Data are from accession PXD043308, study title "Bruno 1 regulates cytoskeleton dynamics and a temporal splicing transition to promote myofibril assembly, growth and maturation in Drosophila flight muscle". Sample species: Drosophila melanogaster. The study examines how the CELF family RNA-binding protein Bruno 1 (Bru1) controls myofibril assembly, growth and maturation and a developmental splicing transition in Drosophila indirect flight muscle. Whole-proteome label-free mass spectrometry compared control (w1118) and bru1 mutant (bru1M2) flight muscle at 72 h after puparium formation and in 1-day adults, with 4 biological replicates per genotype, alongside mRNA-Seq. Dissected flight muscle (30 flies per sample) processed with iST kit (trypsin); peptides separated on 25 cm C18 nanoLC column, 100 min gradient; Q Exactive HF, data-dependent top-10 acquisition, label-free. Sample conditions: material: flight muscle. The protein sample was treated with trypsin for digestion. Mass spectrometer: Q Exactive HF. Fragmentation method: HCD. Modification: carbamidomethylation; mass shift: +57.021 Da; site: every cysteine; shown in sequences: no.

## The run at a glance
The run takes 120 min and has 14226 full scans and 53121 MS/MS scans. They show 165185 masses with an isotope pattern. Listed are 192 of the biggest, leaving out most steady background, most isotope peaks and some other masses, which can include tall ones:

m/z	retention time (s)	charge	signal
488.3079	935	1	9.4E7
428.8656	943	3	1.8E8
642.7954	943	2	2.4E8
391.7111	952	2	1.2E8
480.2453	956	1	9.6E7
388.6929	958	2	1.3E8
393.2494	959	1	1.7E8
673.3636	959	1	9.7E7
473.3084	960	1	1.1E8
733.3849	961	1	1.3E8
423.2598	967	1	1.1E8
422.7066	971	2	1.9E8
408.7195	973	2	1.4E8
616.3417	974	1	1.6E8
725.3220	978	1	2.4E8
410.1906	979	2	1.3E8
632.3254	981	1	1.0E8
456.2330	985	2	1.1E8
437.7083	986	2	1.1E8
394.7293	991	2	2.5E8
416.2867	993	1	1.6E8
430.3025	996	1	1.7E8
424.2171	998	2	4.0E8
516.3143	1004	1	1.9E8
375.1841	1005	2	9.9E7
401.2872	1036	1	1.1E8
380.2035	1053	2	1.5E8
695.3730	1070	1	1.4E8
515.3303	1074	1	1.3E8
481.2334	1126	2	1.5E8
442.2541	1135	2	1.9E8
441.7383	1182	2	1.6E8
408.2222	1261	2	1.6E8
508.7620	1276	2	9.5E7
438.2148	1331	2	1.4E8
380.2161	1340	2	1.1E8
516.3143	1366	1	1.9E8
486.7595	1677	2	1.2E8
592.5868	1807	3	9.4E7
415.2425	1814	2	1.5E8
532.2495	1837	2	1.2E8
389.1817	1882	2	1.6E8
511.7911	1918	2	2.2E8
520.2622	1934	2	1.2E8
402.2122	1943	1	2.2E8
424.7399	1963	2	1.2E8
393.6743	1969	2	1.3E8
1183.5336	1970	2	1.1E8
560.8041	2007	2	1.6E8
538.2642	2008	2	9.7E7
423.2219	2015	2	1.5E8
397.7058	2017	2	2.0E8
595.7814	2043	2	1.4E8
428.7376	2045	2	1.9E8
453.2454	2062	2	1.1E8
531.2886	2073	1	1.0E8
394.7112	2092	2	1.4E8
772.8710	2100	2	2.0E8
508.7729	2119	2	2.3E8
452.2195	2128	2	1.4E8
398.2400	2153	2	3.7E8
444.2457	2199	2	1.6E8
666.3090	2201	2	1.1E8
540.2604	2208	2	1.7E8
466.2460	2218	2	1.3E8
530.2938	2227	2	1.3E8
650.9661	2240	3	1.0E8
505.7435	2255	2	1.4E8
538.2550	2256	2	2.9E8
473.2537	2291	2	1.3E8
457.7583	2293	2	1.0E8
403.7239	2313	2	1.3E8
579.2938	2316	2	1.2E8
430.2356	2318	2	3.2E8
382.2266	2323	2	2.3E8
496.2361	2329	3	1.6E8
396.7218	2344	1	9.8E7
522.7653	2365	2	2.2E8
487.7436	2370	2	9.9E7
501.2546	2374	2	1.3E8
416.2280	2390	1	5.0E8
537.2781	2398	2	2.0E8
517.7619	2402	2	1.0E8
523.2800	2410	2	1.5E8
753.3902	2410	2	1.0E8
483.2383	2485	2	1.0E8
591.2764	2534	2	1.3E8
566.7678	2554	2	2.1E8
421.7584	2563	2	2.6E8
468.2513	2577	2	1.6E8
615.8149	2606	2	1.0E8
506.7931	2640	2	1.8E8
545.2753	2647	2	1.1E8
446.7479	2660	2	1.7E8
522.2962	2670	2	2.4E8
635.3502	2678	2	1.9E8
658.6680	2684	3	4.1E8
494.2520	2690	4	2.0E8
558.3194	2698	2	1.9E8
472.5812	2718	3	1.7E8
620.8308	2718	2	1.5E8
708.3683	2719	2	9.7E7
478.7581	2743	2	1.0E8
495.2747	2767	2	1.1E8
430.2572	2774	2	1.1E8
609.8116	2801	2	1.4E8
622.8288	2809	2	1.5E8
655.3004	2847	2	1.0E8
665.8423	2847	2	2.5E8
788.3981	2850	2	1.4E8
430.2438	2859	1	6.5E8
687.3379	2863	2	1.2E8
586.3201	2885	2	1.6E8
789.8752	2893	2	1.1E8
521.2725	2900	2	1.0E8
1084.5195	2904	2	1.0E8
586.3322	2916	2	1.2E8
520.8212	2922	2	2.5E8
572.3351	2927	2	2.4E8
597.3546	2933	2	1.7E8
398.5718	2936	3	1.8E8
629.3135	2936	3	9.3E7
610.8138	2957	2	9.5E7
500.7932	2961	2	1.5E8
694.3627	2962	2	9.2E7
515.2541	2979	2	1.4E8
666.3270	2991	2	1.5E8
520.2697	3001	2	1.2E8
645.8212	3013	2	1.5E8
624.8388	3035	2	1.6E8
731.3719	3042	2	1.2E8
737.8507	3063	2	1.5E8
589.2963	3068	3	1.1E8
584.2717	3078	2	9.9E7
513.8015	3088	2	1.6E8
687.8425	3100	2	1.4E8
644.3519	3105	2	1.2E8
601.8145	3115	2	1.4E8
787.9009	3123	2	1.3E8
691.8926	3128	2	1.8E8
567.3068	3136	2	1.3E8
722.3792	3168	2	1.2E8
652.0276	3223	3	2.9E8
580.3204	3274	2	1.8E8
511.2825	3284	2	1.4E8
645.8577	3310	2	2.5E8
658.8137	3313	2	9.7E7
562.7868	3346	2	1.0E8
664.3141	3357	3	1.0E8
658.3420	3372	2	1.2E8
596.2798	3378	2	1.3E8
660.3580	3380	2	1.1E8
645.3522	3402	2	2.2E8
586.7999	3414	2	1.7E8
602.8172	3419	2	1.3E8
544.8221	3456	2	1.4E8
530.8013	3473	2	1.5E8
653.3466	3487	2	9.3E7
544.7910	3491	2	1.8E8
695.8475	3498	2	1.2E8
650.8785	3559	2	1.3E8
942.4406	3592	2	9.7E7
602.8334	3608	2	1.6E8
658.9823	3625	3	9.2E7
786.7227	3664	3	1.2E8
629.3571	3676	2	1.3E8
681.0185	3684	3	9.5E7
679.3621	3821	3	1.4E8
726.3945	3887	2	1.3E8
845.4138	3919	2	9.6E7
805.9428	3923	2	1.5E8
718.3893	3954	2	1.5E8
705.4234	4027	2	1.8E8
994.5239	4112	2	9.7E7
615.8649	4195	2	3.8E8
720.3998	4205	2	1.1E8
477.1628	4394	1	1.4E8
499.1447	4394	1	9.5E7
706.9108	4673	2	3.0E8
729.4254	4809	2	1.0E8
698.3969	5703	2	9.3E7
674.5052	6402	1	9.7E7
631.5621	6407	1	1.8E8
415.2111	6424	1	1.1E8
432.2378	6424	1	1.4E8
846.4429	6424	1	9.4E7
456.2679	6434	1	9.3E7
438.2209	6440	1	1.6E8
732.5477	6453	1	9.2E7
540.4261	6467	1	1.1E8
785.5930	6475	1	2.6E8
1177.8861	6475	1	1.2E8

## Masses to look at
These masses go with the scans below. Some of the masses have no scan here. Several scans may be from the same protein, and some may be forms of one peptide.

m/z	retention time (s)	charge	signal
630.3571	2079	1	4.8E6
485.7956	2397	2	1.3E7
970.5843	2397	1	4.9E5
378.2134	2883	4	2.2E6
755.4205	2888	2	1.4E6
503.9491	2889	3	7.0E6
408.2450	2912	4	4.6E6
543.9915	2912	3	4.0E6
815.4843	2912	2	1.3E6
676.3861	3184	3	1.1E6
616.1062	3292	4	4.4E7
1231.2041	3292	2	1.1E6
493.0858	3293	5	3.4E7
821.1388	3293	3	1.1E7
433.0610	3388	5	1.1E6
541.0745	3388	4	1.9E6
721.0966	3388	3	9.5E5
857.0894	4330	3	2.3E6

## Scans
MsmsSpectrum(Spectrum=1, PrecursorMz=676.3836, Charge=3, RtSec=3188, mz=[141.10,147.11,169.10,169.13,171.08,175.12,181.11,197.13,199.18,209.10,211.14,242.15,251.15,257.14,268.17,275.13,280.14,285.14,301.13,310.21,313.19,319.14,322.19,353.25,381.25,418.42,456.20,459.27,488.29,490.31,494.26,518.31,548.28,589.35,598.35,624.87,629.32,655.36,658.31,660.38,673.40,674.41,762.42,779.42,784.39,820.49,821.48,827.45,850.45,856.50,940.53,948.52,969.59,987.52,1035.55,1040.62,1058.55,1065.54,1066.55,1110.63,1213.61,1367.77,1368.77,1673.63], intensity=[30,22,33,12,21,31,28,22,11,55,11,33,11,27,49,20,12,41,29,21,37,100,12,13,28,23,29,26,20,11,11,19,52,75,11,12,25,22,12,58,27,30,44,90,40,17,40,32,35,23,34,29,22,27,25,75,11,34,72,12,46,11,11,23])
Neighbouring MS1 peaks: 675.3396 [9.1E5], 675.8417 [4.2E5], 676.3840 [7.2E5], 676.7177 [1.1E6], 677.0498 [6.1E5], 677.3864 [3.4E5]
Annotation: 141.10 -> a2 | 169.10 -> b2 | 268.17 -> b3 | 280.14 -> int. HAA | 301.13 -> y2-18 | 310.21 -> int. PVL | 319.14 -> y2 | 322.19 -> int. LHA | 353.25 -> a4 | 381.25 -> b4 | 456.20 -> y3 | 490.31 -> a5 | 494.26 -> y8^2 | 518.31 -> b5 | 589.35 -> b6 | 598.35 -> int. PLLHH | 624.87 -> b13^2 | 660.38 -> b7 | 673.40 -> b14^2 | 779.42 -> y6 | 850.45 -> y7 | 856.50 -> b9 | 969.59 -> b10 | 987.52 -> y8 | 1040.62 -> b11 | 1058.55 -> y9 | 1367.77 -> y12 | 1368.77 -> y12+i
Likeliest peptide: APVLHAAPVLAHAPLLHHY, very strong, 99%
Protein: GEO11286p1 (CG7072, Q5U126)

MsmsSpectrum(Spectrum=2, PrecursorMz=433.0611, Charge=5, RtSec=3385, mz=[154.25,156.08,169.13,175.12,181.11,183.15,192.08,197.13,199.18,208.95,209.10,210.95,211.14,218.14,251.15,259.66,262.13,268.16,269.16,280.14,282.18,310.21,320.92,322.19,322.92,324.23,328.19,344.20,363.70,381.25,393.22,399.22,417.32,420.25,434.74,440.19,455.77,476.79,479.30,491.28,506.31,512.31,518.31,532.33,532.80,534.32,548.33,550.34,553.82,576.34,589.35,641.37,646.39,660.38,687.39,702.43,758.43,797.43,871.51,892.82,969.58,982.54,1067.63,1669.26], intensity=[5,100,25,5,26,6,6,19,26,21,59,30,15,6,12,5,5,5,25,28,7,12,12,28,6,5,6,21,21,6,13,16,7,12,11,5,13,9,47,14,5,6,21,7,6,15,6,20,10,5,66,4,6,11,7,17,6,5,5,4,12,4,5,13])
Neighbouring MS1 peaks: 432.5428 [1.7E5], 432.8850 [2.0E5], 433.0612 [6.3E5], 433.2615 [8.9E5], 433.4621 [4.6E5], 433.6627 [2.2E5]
Annotation: 156.08 -> y1 | 199.18 -> a2 | 218.14 -> b4^2 | 251.15 -> y2-18 | 268.16 -> int. APV | 269.16 -> y2 | 280.14 -> int. AHA | 282.18 -> int. APL | 310.21 -> int. PVL | 322.19 -> int. IAH | 324.23 -> int. PLL | 344.20 -> y6^2 | 381.25 -> int. APVL | 393.22 -> int. IAHA | 476.79 -> b9^2 | 479.30 -> y4 | 506.31 -> b5 | 512.31 -> b10^2 | 518.31 -> int. PVLHA | 534.32 -> y10^2 | 550.34 -> y5 | 576.34 -> y17^3 | 589.35 -> int. PVLHAA | 687.39 -> y6 | 702.43 -> b7 | 758.43 -> y7 | 871.51 -> y8 | 1067.63 -> y10
Likeliest peptide: IIAHAPVLHAAPVLAHAPLLH, very strong, 99%
Protein: GEO11286p1 (CG7072, Q5U126)

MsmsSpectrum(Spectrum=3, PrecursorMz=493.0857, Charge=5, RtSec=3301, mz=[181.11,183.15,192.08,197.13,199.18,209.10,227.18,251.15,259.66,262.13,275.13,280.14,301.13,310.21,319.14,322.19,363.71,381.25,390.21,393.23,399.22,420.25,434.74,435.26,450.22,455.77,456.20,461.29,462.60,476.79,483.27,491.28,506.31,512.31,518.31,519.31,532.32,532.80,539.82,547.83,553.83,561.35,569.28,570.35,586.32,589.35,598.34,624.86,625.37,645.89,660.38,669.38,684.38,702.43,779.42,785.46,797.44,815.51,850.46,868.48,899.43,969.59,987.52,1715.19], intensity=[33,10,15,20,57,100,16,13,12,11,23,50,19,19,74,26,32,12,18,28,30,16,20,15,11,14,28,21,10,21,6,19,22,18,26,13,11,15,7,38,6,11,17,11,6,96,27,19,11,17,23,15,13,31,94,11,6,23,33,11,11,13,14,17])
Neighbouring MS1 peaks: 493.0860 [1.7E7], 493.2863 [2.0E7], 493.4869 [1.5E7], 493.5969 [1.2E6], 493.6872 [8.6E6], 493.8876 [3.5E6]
Against scan 2, the neutral mass is about 300.12 Da heavier. Shared peaks include scan 2's b5, b7, b9^2 and b10^2. Moved by the same mass: scan 2's y1 to 456.20 (y3 here), y2 to 569.28 (y4 here), y4 to 779.42 (y6 here), y5 to 850.46 (y7 here), y6 to 987.52 (y8 here).
Annotation: 199.18 -> a2 | 227.18 -> b2 | 280.14 -> int. AHA | 301.13 -> y2-18 | 310.21 -> int. PVL | 319.14 -> y2 | 322.19 -> int. IAH | 381.25 -> int. APVL | 390.21 -> y6^2 | 393.23 -> int. IAHA | 456.20 -> y3 | 461.29 -> int. PLLH | 476.79 -> b9^2 | 506.31 -> b5 | 512.31 -> b10^2 | 518.31 -> int. PVLHA | 547.83 -> b11^2 | 569.28 -> y4 | 586.32 -> y10^2 | 589.35 -> int. PVLHAA | 598.34 -> int. PLLHH | 645.89 -> b13^2 | 684.38 -> y12^2 | 702.43 -> b7 | 779.42 -> y6 | 815.51 -> b8 | 850.46 -> y7 | 987.52 -> y8
Likeliest peptide: IIAHAPVLHAAPVLAHAPLLHHY, very strong, 99%
Protein: GEO11286p1 (CG7072, Q5U126)

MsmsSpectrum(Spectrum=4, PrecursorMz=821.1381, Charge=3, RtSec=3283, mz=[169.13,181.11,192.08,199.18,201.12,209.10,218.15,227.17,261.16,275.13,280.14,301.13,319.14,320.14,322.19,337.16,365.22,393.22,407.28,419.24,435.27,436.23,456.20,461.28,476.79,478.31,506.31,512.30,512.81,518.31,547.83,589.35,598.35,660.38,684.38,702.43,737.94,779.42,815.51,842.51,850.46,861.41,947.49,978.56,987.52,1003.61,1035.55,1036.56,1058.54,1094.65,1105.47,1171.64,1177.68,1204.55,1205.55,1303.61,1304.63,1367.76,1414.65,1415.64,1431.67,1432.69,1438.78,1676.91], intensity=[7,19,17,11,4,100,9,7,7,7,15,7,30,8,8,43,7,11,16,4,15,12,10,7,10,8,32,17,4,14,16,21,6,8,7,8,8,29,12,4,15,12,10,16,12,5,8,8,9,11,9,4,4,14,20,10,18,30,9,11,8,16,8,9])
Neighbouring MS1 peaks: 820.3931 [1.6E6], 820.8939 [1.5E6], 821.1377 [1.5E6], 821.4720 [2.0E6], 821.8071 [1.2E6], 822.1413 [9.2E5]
Same neutral mass as scan 3, in a different charge state and at about the same time. Recurring here: scan 3's b10^2, b11^2, y2, y3, y6, y7, y8 and y12^2.
Annotation: 199.18 -> a2 | 227.17 -> b2 | 280.14 -> int. AHA | 301.13 -> y2-18 | 319.14 -> y2 | 322.19 -> int. IAH | 393.22 -> int. IAHA | 407.28 -> a4 | 435.27 -> b4 | 456.20 -> y3 | 461.28 -> int. PLLH | 476.79 -> b9^2 | 478.31 -> a5 | 506.31 -> b5 | 512.30 -> b10^2 | 518.31 -> int. PVLHA | 547.83 -> b11^2 | 589.35 -> int. PVLHAA | 598.35 -> int. PLLHH | 684.38 -> y12^2 | 702.43 -> b7 | 737.94 -> b15^2 | 779.42 -> y6 | 815.51 -> b8 | 850.46 -> y7 | 978.56 -> y18^2 | 987.52 -> y8 | 1003.61 -> b20^2 | 1058.54 -> y9 | 1094.65 -> b11 | 1171.64 -> y10 | 1367.76 -> y12 | 1438.78 -> y13
Likeliest peptide: IIAHAPVLHAAPVLAHAPLLHHY, very strong, 99%
Protein: GEO11286p1 (CG7072, Q5U126)

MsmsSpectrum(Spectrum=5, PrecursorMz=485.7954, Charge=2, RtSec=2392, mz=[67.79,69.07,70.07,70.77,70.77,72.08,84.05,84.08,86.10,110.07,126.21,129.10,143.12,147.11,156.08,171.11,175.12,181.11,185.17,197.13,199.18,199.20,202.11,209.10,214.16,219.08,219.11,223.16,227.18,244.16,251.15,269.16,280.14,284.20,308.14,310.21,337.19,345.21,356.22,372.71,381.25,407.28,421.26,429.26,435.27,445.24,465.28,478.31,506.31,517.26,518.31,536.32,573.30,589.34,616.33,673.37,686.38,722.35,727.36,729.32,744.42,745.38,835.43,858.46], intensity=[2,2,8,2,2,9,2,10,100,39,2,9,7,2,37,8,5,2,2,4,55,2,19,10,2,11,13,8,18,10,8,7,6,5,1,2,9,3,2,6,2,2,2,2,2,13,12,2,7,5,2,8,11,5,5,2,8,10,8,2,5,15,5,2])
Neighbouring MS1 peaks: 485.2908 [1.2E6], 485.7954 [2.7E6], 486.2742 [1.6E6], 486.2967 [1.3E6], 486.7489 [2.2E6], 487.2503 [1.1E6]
Relative to scan 2, the neutral mass is about 1190.69 Da lighter. Recurring here: that scan's b5, y1 and y2.
Annotation: 70.07 -> imm. P | 72.08 -> imm. V | 86.10 -> imm. L/I | 110.07 -> imm. H | 156.08 -> y1 | 181.11 -> int. AH-28 | 197.13 -> int. PV | 199.18 -> a2 | 209.10 -> int. AH | 227.18 -> b2 | 251.15 -> y2-18 | 269.16 -> y2 | 280.14 -> int. AHA | 310.21 -> int. PVL | 337.19 -> y6^2 | 372.71 -> y7^2 | 381.25 -> int. APVL | 407.28 -> a4 | 429.26 -> y8^2 | 435.27 -> b4 | 465.28 -> y4 | 478.31 -> a5 | 506.31 -> b5 | 536.32 -> y5 | 673.37 -> y6 | 744.42 -> y7
Likeliest peptide: IIAHAPVLH, very strong, 99%
Protein: GEO11286p1 (CG7072, Q5U126)

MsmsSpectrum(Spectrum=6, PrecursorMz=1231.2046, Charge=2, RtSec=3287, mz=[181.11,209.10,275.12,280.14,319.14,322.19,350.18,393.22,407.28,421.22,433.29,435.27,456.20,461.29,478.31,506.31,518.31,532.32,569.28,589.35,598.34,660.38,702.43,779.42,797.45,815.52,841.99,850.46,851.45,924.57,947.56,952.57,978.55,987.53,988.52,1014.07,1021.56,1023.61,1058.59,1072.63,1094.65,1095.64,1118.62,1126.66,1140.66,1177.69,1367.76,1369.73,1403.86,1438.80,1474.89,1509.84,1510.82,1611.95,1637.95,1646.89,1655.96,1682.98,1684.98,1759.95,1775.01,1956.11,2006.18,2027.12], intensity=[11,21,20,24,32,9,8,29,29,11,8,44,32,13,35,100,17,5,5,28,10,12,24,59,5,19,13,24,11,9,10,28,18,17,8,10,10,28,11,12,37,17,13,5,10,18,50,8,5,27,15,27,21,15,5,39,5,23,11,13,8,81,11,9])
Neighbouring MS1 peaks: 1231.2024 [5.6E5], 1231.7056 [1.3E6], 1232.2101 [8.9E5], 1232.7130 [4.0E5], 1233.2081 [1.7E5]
The same neutral mass as scan 4, at another charge and at about the same time. Recurring here: scan 4's y2, y3, y6, y7, y8, y12, y13 and y18^2.
Annotation: 181.11 -> int. AH-28 | 209.10 -> int. AH | 275.12 -> int. HH | 280.14 -> int. AHA | 319.14 -> y2 | 322.19 -> int. IAH | 393.22 -> int. IAHA | 407.28 -> a4 | 435.27 -> b4 | 456.20 -> y3 | 461.29 -> int. PLLH | 478.31 -> a5 | 506.31 -> b5 | 518.31 -> int. PVLHA | 569.28 -> y4 | 589.35 -> int. PVLHAA | 598.34 -> int. PLLHH | 702.43 -> b7 | 779.42 -> y6 | 815.52 -> b8 | 841.99 -> b17^2 | 850.46 -> y7 | 924.57 -> a9 | 952.57 -> b9 | 978.55 -> y18^2 | 987.53 -> y8 | 1014.07 -> y19^2 | 1023.61 -> b10 | 1094.65 -> b11 | 1140.66 -> b22^2 | 1367.76 -> y12 | 1403.86 -> b14 | 1438.80 -> y13 | 1474.89 -> b15 | 1509.84 -> y14 | 1611.95 -> b16 | 1646.89 -> y15 | 1682.98 -> b17 | 1759.95 -> y16 | 1956.11 -> y18 | 2006.18 -> b20 | 2027.12 -> y19
Likeliest peptide: IIAHAPVLHAAPVLAHAPLLHHY, very strong, 99%
Protein: GEO11286p1 (CG7072, Q5U126)

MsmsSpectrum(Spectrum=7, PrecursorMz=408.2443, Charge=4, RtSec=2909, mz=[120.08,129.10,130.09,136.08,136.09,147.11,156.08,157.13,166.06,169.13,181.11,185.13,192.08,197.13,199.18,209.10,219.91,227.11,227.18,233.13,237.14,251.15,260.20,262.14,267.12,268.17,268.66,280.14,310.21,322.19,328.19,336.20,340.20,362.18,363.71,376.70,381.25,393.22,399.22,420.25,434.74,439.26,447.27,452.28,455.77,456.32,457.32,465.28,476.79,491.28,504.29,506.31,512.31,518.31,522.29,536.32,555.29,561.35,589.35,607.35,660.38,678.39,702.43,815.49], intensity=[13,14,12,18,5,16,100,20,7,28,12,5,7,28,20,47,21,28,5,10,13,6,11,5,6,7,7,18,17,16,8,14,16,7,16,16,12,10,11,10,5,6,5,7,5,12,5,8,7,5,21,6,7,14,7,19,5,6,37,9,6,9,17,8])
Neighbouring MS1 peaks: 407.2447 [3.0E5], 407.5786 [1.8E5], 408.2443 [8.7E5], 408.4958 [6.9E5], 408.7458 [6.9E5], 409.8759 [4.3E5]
Against scan 2, the neutral mass is about 531.32 Da lighter. Recurring here: that scan's b5, b7, b9^2, b10^2 and y1. Shifted by that mass, divided by the ion's charge: that scan's y7 to 227.11 (y2 here), y10^2 to 268.66 (y5^2 here).
Annotation: 156.08 -> y1 | 199.18 -> a2 | 209.10 -> y2-18 | 227.11 -> y2 | 227.18 -> b2 | 268.17 -> int. APV | 268.66 -> y5^2 | 280.14 -> int. AHA | 310.21 -> int. PVL | 322.19 -> y3-18 | 340.20 -> y3 | 381.25 -> int. APVL | 393.22 -> int. IAHA | 439.26 -> y4 | 476.79 -> b9^2 | 506.31 -> b5 | 512.31 -> b10^2 | 518.31 -> int. PVLHA | 536.32 -> y5 | 589.35 -> int. PVLHAA | 607.35 -> y6 | 678.39 -> y7 | 702.43 -> b7
Likeliest peptide: IIAHAPVLHAAPVLAH, very strong, 99%
Protein: GEO11286p1 (CG7072, Q5U126)

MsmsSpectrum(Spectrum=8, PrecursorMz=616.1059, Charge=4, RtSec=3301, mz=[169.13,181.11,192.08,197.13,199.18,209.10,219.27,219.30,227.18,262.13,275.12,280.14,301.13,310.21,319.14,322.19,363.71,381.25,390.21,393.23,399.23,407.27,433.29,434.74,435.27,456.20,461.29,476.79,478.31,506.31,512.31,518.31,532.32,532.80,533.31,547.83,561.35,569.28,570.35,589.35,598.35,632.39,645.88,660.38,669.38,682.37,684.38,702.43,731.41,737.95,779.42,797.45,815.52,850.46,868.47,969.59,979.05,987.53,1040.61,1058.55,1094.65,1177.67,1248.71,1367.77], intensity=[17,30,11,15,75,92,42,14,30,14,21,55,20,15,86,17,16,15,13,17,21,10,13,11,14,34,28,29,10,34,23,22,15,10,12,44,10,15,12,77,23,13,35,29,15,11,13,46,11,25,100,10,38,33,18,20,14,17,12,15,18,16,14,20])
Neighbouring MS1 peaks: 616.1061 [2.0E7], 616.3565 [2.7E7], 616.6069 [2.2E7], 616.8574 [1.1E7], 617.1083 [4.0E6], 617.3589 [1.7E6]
The same neutral mass as scan 6, at another charge and at about the same time. The peaks in common include scan 6's b11, y2, y3, y4, y6, y7, y8 and y12.
Annotation: 169.13 -> int. PV-28 | 181.11 -> int. AH-28 | 197.13 -> int. PV | 199.18 -> a2 | 209.10 -> int. AH | 227.18 -> b2 | 275.12 -> int. HH | 280.14 -> int. AHA | 301.13 -> y2-18 | 310.21 -> int. PVL | 319.14 -> y2 | 322.19 -> int. IAH | 381.25 -> int. APVL | 390.21 -> y6^2 | 393.23 -> int. IAHA | 407.27 -> a4 | 435.27 -> b4 | 456.20 -> y3 | 461.29 -> int. PLLH | 476.79 -> b9^2 | 478.31 -> a5 | 506.31 -> b5 | 512.31 -> b10^2 | 518.31 -> int. PVLHA | 547.83 -> b11^2 | 569.28 -> y4 | 589.35 -> int. PVLHAA | 598.35 -> int. PLLHH | 645.88 -> b13^2 | 682.37 -> y5 | 684.38 -> y12^2 | 702.43 -> b7 | 737.95 -> b15^2 | 779.42 -> y6 | 815.52 -> b8 | 850.46 -> y7 | 987.53 -> y8 | 1058.55 -> y9 | 1094.65 -> b11 | 1367.77 -> y12
Likeliest peptide: IIAHAPVLHAAPVLAHAPLLHHY, very strong, 99%
Protein: GEO11286p1 (CG7072, Q5U126)

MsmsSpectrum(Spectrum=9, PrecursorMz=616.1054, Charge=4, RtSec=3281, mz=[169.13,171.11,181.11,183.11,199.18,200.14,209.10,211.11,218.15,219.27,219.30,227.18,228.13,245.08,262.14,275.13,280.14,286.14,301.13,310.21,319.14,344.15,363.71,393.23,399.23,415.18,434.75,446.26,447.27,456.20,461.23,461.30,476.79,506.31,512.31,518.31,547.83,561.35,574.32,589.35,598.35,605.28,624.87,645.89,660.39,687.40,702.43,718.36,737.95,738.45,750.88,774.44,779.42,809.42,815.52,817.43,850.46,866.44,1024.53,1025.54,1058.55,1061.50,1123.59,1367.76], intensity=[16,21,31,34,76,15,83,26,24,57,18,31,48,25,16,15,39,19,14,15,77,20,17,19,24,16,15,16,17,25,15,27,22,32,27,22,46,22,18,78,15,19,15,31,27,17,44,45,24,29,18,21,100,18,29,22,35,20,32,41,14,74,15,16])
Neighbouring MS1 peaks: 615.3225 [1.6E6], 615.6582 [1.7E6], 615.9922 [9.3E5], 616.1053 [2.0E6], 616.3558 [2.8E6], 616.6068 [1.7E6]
The same neutral mass as scan 4, at another charge and at about the same time. The peaks in common include that scan's b11^2, b15^2, y2, y3, y6, y7, y9 and y12.
Annotation: 199.18 -> a2 | 227.18 -> b2 | 280.14 -> int. AHA | 301.13 -> y2-18 | 310.21 -> int. PVL | 319.14 -> y2 | 393.23 -> int. IAHA | 456.20 -> y3 | 476.79 -> b9^2 | 506.31 -> b5 | 512.31 -> b10^2 | 518.31 -> int. PVLHA | 547.83 -> b11^2 | 589.35 -> int. PVLHAA | 598.35 -> int. PLLHH | 645.89 -> b13^2 | 702.43 -> b7 | 737.95 -> b15^2 | 738.45 -> b15^2+i | 779.42 -> y6 | 815.52 -> b8 | 850.46 -> y7 | 1058.55 -> y9 | 1367.76 -> y12
Likeliest peptide: IIAHAPVLHAAPVLAHAPLLHHY, very strong, 99%
Protein: GEO11286p1 (CG7072, Q5U126)

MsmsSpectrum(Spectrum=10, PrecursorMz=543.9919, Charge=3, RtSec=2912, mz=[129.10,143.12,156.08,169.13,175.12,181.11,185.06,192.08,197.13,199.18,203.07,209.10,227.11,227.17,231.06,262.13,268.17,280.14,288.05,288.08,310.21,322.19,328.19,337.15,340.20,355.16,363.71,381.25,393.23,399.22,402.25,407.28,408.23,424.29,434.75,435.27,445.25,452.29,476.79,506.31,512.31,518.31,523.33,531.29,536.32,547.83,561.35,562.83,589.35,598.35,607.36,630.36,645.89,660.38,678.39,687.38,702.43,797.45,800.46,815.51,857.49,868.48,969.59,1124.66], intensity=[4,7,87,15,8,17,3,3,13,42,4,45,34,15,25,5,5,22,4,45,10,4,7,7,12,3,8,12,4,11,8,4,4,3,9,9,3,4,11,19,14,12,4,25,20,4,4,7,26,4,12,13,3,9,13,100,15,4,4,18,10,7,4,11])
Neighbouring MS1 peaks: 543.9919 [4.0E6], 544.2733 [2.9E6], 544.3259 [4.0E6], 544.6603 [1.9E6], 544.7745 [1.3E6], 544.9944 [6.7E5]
Same neutral mass as scan 7, at another charge and at about the same time. Recurring here: scan 7's b9^2, b10^2, y1, y2, y3, y5, y6 and y7.
Annotation: 156.08 -> y1 | 199.18 -> a2 | 209.10 -> y2-18 | 227.11 -> y2 | 227.17 -> b2 | 268.17 -> int. APV | 280.14 -> int. AHA | 310.21 -> int. PVL | 322.19 -> y3-18 | 340.20 -> y3 | 381.25 -> int. APVL | 393.23 -> int. IAHA | 407.28 -> a4 | 408.23 -> y8^2 | 435.27 -> b4 | 476.79 -> b9^2 | 506.31 -> b5 | 512.31 -> b10^2 | 518.31 -> int. PVLHA | 536.32 -> y5 | 547.83 -> b11^2 | 562.83 -> y11^2 | 589.35 -> int. PVLHAA | 598.35 -> y12^2 | 607.36 -> y6 | 645.89 -> b13^2 | 678.39 -> y7 | 702.43 -> b7 | 815.51 -> b8 | 1124.66 -> y11
Likeliest peptide: IIAHAPVLHAAPVLAH, very strong, 99%
Protein: GEO11286p1 (CG7072, Q5U126)

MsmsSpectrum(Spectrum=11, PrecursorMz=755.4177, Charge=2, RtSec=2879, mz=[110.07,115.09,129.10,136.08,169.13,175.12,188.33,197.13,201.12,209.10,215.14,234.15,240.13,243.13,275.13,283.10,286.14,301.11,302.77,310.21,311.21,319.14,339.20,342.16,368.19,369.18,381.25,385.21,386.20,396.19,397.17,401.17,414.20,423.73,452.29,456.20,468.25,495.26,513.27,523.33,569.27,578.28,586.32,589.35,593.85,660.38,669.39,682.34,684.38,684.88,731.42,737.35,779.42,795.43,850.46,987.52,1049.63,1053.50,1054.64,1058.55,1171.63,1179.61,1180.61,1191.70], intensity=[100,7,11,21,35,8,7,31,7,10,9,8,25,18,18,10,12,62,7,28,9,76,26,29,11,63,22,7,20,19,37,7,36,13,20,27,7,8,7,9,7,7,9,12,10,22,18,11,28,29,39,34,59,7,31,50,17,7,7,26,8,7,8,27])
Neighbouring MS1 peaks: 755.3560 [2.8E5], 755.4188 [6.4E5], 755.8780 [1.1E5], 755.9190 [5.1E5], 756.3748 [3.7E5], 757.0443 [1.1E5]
Against scan 1, this peptide measures about 517.31 Da lighter. Recurring here: that scan's y2, y3, y6, y7, y8 and y9. Shifted by that mass: that scan's b9 to 339.20 (b4 here), b10 to 452.29 (b5 here), b11 to 523.33 (b6 here).
Annotation: 110.07 -> imm. H | 115.09 -> a2 | 136.08 -> imm. Y | 169.13 -> int. PV-28 | 197.13 -> int. PV | 209.10 -> int. AH | 240.13 -> b3 | 275.13 -> int. HH | 310.21 -> int. PVL | 311.21 -> a4 | 319.14 -> y2 | 339.20 -> b4 | 381.25 -> int. APVL | 452.29 -> b5 | 456.20 -> y3 | 523.33 -> b6 | 586.32 -> y10^2 | 589.35 -> int. PVLAHA | 660.38 -> b7 | 684.38 -> y12^2 | 684.88 -> y12^2+i | 731.42 -> b8 | 779.42 -> y6 | 850.46 -> y7 | 987.52 -> y8 | 1054.64 -> b11 | 1058.55 -> y9 | 1171.63 -> y10 | 1191.70 -> b12
Likeliest peptide: AAPVLAHAPLLHHY, very strong, 99%
Protein: GEO11286p1 (CG7072, Q5U126)

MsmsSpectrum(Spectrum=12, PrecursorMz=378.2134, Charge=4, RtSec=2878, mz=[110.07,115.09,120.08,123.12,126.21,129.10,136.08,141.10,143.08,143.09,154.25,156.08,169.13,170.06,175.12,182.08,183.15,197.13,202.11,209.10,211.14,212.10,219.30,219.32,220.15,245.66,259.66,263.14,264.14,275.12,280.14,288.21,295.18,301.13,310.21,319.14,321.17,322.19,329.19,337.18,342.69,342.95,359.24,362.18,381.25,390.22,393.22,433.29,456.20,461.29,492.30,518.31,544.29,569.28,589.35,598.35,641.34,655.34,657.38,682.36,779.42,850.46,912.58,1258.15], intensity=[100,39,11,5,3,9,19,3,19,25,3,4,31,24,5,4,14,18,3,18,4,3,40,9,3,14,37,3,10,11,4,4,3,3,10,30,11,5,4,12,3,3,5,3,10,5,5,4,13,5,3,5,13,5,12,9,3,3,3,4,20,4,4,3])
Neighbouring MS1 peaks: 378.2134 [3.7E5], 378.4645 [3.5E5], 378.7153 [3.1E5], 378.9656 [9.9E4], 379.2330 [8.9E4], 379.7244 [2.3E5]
The same neutral mass as scan 11, at another charge and at about the same time. The peaks in common include scan 11's y2, y3, y6 and y7.
Annotation: 110.07 -> imm. H | 115.09 -> a2 | 136.08 -> imm. Y | 143.08 -> b2 | 182.08 -> y1 | 280.14 -> int. AHA | 301.13 -> y2-18 | 310.21 -> int. PVL | 319.14 -> y2 | 322.19 -> int. LAH | 342.69 -> y12^4 | 381.25 -> int. APVL | 390.22 -> y6^2 | 393.22 -> int. LAHA | 456.20 -> y3 | 461.29 -> int. PLLH | 518.31 -> int. PVLAH | 569.28 -> y4 | 589.35 -> int. PVLAHA | 598.35 -> int. PLLHH | 682.36 -> y5 | 779.42 -> y6 | 850.46 -> y7
Likeliest peptide: AAPVLAHAPLLHHY, very strong, 99%
Protein: GEO11286p1 (CG7072, Q5U126)

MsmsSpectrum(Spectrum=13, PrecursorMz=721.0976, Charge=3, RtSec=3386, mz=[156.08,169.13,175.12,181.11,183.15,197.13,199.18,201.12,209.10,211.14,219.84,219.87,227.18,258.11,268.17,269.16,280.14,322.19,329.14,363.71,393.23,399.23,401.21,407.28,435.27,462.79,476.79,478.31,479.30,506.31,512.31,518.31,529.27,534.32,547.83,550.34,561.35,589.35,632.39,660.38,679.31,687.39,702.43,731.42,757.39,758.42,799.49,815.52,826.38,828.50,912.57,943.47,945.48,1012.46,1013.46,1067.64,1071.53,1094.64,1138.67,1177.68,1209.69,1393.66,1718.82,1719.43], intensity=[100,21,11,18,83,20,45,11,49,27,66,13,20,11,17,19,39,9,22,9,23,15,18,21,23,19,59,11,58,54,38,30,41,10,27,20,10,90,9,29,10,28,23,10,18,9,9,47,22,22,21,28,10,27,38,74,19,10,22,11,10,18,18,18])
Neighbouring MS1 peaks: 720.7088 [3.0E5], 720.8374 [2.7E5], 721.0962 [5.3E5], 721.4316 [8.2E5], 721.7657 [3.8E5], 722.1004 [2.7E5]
The same neutral mass as scan 2, in a different charge state and at about the same time. Shared peaks include scan 2's y1, y2, y4, y5, y6, y7, y10 and y10^2.
Annotation: 156.08 -> y1 | 169.13 -> int. PV-28 | 181.11 -> int. AH-28 | 183.15 -> int. PL-28 | 197.13 -> int. PV | 199.18 -> a2 | 209.10 -> int. AH | 211.14 -> int. PL | 227.18 -> b2 | 268.17 -> int. APV | 269.16 -> y2 | 280.14 -> int. AHA | 322.19 -> int. IAH | 393.23 -> int. IAHA | 407.28 -> a4 | 435.27 -> b4 | 476.79 -> b9^2 | 478.31 -> a5 | 479.30 -> y4 | 506.31 -> b5 | 512.31 -> b10^2 | 518.31 -> int. PVLHA | 534.32 -> y10^2 | 547.83 -> b11^2 | 550.34 -> y5 | 589.35 -> int. PVLHAA | 687.39 -> y6 | 702.43 -> b7 | 758.42 -> y7 | 815.52 -> b8 | 828.50 -> y16^2 | 1067.64 -> y10 | 1094.64 -> b11 | 1138.67 -> y11
Likeliest peptide: IIAHAPVLHAAPVLAHAPLLH, very strong, 99%
Protein: GEO11286p1 (CG7072, Q5U126)

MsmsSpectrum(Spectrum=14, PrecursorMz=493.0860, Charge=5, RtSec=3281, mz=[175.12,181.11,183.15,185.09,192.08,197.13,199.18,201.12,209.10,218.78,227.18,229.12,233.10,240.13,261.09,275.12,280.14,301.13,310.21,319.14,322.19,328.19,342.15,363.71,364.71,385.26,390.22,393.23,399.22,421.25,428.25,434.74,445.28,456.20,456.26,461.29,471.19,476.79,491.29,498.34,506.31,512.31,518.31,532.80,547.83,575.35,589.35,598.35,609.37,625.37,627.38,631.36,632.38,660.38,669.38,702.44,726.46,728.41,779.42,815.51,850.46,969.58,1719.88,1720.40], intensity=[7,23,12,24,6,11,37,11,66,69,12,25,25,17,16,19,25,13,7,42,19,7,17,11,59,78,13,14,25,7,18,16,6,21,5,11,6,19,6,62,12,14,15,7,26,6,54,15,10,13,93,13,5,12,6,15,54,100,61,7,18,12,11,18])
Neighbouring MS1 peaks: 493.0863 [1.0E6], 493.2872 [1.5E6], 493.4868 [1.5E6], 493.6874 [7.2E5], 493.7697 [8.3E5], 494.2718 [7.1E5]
Same neutral mass as scan 8, in a different charge state and at about the same time. The peaks in common include scan 8's b9^2, b10^2, b11^2, y2, y3, y6, y6^2 and y7.
Annotation: 199.18 -> a2 | 227.18 -> b2 | 240.13 -> int. AAP | 280.14 -> int. AHA | 301.13 -> y2-18 | 310.21 -> int. PVL | 319.14 -> y2 | 322.19 -> int. IAH | 390.22 -> y6^2 | 393.23 -> int. IAHA | 456.20 -> y3 | 461.29 -> int. PLLH | 476.79 -> b9^2 | 506.31 -> b5 | 512.31 -> b10^2 | 518.31 -> int. PVLHA | 547.83 -> b11^2 | 589.35 -> int. PVLHAA | 598.35 -> int. PLLHH | 702.44 -> b7 | 779.42 -> y6 | 815.51 -> b8 | 850.46 -> y7
Likeliest peptide: IIAHAPVLHAAPVLAHAPLLHHY, very strong, 99%
Protein: GEO11286p1 (CG7072, Q5U126)

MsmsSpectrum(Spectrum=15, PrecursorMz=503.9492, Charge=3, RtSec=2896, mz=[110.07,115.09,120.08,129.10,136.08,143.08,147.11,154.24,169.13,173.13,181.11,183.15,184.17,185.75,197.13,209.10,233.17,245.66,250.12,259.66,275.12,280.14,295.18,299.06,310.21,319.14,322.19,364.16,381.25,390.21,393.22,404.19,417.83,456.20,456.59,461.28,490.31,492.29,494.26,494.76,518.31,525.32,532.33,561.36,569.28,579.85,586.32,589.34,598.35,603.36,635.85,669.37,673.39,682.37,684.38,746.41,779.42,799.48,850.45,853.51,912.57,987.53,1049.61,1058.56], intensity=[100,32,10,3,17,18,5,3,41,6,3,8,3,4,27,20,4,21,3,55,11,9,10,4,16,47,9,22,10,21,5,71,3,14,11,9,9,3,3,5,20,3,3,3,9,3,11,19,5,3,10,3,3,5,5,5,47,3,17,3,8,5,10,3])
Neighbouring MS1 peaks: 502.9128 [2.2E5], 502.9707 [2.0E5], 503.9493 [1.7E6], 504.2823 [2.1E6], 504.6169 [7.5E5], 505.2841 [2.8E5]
The same neutral mass as scan 12, at another charge and at about the same time. Shared peaks include scan 12's b2, y2, y3, y4, y5, y6, y6^2 and y7.
Annotation: 110.07 -> imm. H | 115.09 -> a2 | 136.08 -> imm. Y | 143.08 -> b2 | 169.13 -> int. PV-28 | 181.11 -> int. AH-28 | 197.13 -> int. PV | 209.10 -> int. AH | 275.12 -> int. HH | 280.14 -> int. AHA | 310.21 -> int. PVL | 319.14 -> y2 | 322.19 -> int. LAH | 381.25 -> int. APVL | 390.21 -> y6^2 | 393.22 -> int. LAHA | 456.20 -> y3 | 456.59 -> y12^3 | 461.28 -> int. PLLH | 494.26 -> y8^2 | 518.31 -> int. PVLAH | 569.28 -> y4 | 586.32 -> y10^2 | 589.34 -> int. PVLAHA | 598.35 -> int. PLLHH | 635.85 -> y11^2 | 682.37 -> y5 | 684.38 -> y12^2 | 779.42 -> y6 | 850.45 -> y7 | 987.53 -> y8 | 1058.56 -> y9
Likeliest peptide: AAPVLAHAPLLHHY, very strong, 99%
Protein: GEO11286p1 (CG7072, Q5U126)

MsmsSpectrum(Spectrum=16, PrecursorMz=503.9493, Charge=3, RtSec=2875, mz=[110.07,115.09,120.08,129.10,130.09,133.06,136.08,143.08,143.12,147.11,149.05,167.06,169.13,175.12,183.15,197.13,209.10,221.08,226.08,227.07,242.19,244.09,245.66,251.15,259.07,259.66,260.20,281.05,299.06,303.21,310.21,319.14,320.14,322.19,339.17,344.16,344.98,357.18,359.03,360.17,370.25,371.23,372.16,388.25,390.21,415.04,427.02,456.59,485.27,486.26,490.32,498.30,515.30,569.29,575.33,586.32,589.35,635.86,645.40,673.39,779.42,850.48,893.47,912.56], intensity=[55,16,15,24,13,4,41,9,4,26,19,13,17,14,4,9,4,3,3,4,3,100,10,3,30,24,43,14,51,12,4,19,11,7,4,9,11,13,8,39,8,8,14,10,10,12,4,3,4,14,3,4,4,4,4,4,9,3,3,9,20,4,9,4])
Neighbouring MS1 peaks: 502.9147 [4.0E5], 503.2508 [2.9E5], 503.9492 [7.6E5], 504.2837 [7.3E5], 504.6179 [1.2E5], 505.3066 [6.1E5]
The same precursor as scan 15 and at about the same time. Shared peaks include scan 15's b2, y2, y4, y6, y6^2, y10^2, y11^2 and y12^3.
Annotation: 110.07 -> imm. H | 115.09 -> a2 | 136.08 -> imm. Y | 143.08 -> b2 | 310.21 -> int. PVL | 319.14 -> y2 | 322.19 -> int. LAH | 390.21 -> y6^2 | 456.59 -> y12^3 | 569.29 -> y4 | 586.32 -> y10^2 | 589.35 -> int. PVLAHA | 635.86 -> y11^2 | 779.42 -> y6
Likeliest peptide: AAPVLAHAPLLHHY, moderate, 65%
Protein: GEO11286p1 (CG7072, Q5U126), if the peptide is right

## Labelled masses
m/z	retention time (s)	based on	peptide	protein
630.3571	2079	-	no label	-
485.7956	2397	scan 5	IIAHAPVLH	GEO11286p1 (Q5U126)
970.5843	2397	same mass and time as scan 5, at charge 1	IIAHAPVLH	GEO11286p1 (Q5U126)
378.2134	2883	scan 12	AAPVLAHAPLLHHY	GEO11286p1 (Q5U126)
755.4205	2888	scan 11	AAPVLAHAPLLHHY	GEO11286p1 (Q5U126)
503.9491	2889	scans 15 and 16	AAPVLAHAPLLHHY	GEO11286p1 (Q5U126)
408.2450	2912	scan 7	IIAHAPVLHAAPVLAH	GEO11286p1 (Q5U126)
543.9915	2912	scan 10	IIAHAPVLHAAPVLAH	GEO11286p1 (Q5U126)
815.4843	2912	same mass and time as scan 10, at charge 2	IIAHAPVLHAAPVLAH	GEO11286p1 (Q5U126)
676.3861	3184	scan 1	APVLHAAPVLAHAPLLHHY	GEO11286p1 (Q5U126)
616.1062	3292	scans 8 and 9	IIAHAPVLHAAPVLAHAPLLHHY	GEO11286p1 (Q5U126)
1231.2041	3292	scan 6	IIAHAPVLHAAPVLAHAPLLHHY	GEO11286p1 (Q5U126)
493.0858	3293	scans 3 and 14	IIAHAPVLHAAPVLAHAPLLHHY	GEO11286p1 (Q5U126)
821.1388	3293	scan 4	IIAHAPVLHAAPVLAHAPLLHHY	GEO11286p1 (Q5U126)
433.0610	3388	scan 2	IIAHAPVLHAAPVLAHAPLLH	GEO11286p1 (Q5U126)
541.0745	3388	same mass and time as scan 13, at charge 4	IIAHAPVLHAAPVLAHAPLLH	GEO11286p1 (Q5U126)
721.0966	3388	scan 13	IIAHAPVLHAAPVLAHAPLLH	GEO11286p1 (Q5U126)
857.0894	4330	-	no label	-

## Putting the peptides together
- Scans 1, 2, 3, 4, 5, 6, 7, 8, 9, 10, 11, 12, 13, 14 and 15: 6 peptides of GEO11286p1 (CG7072, Q5U126). These scans cover residues 116-138 of its 138 residues. Scan 16 may belong here too.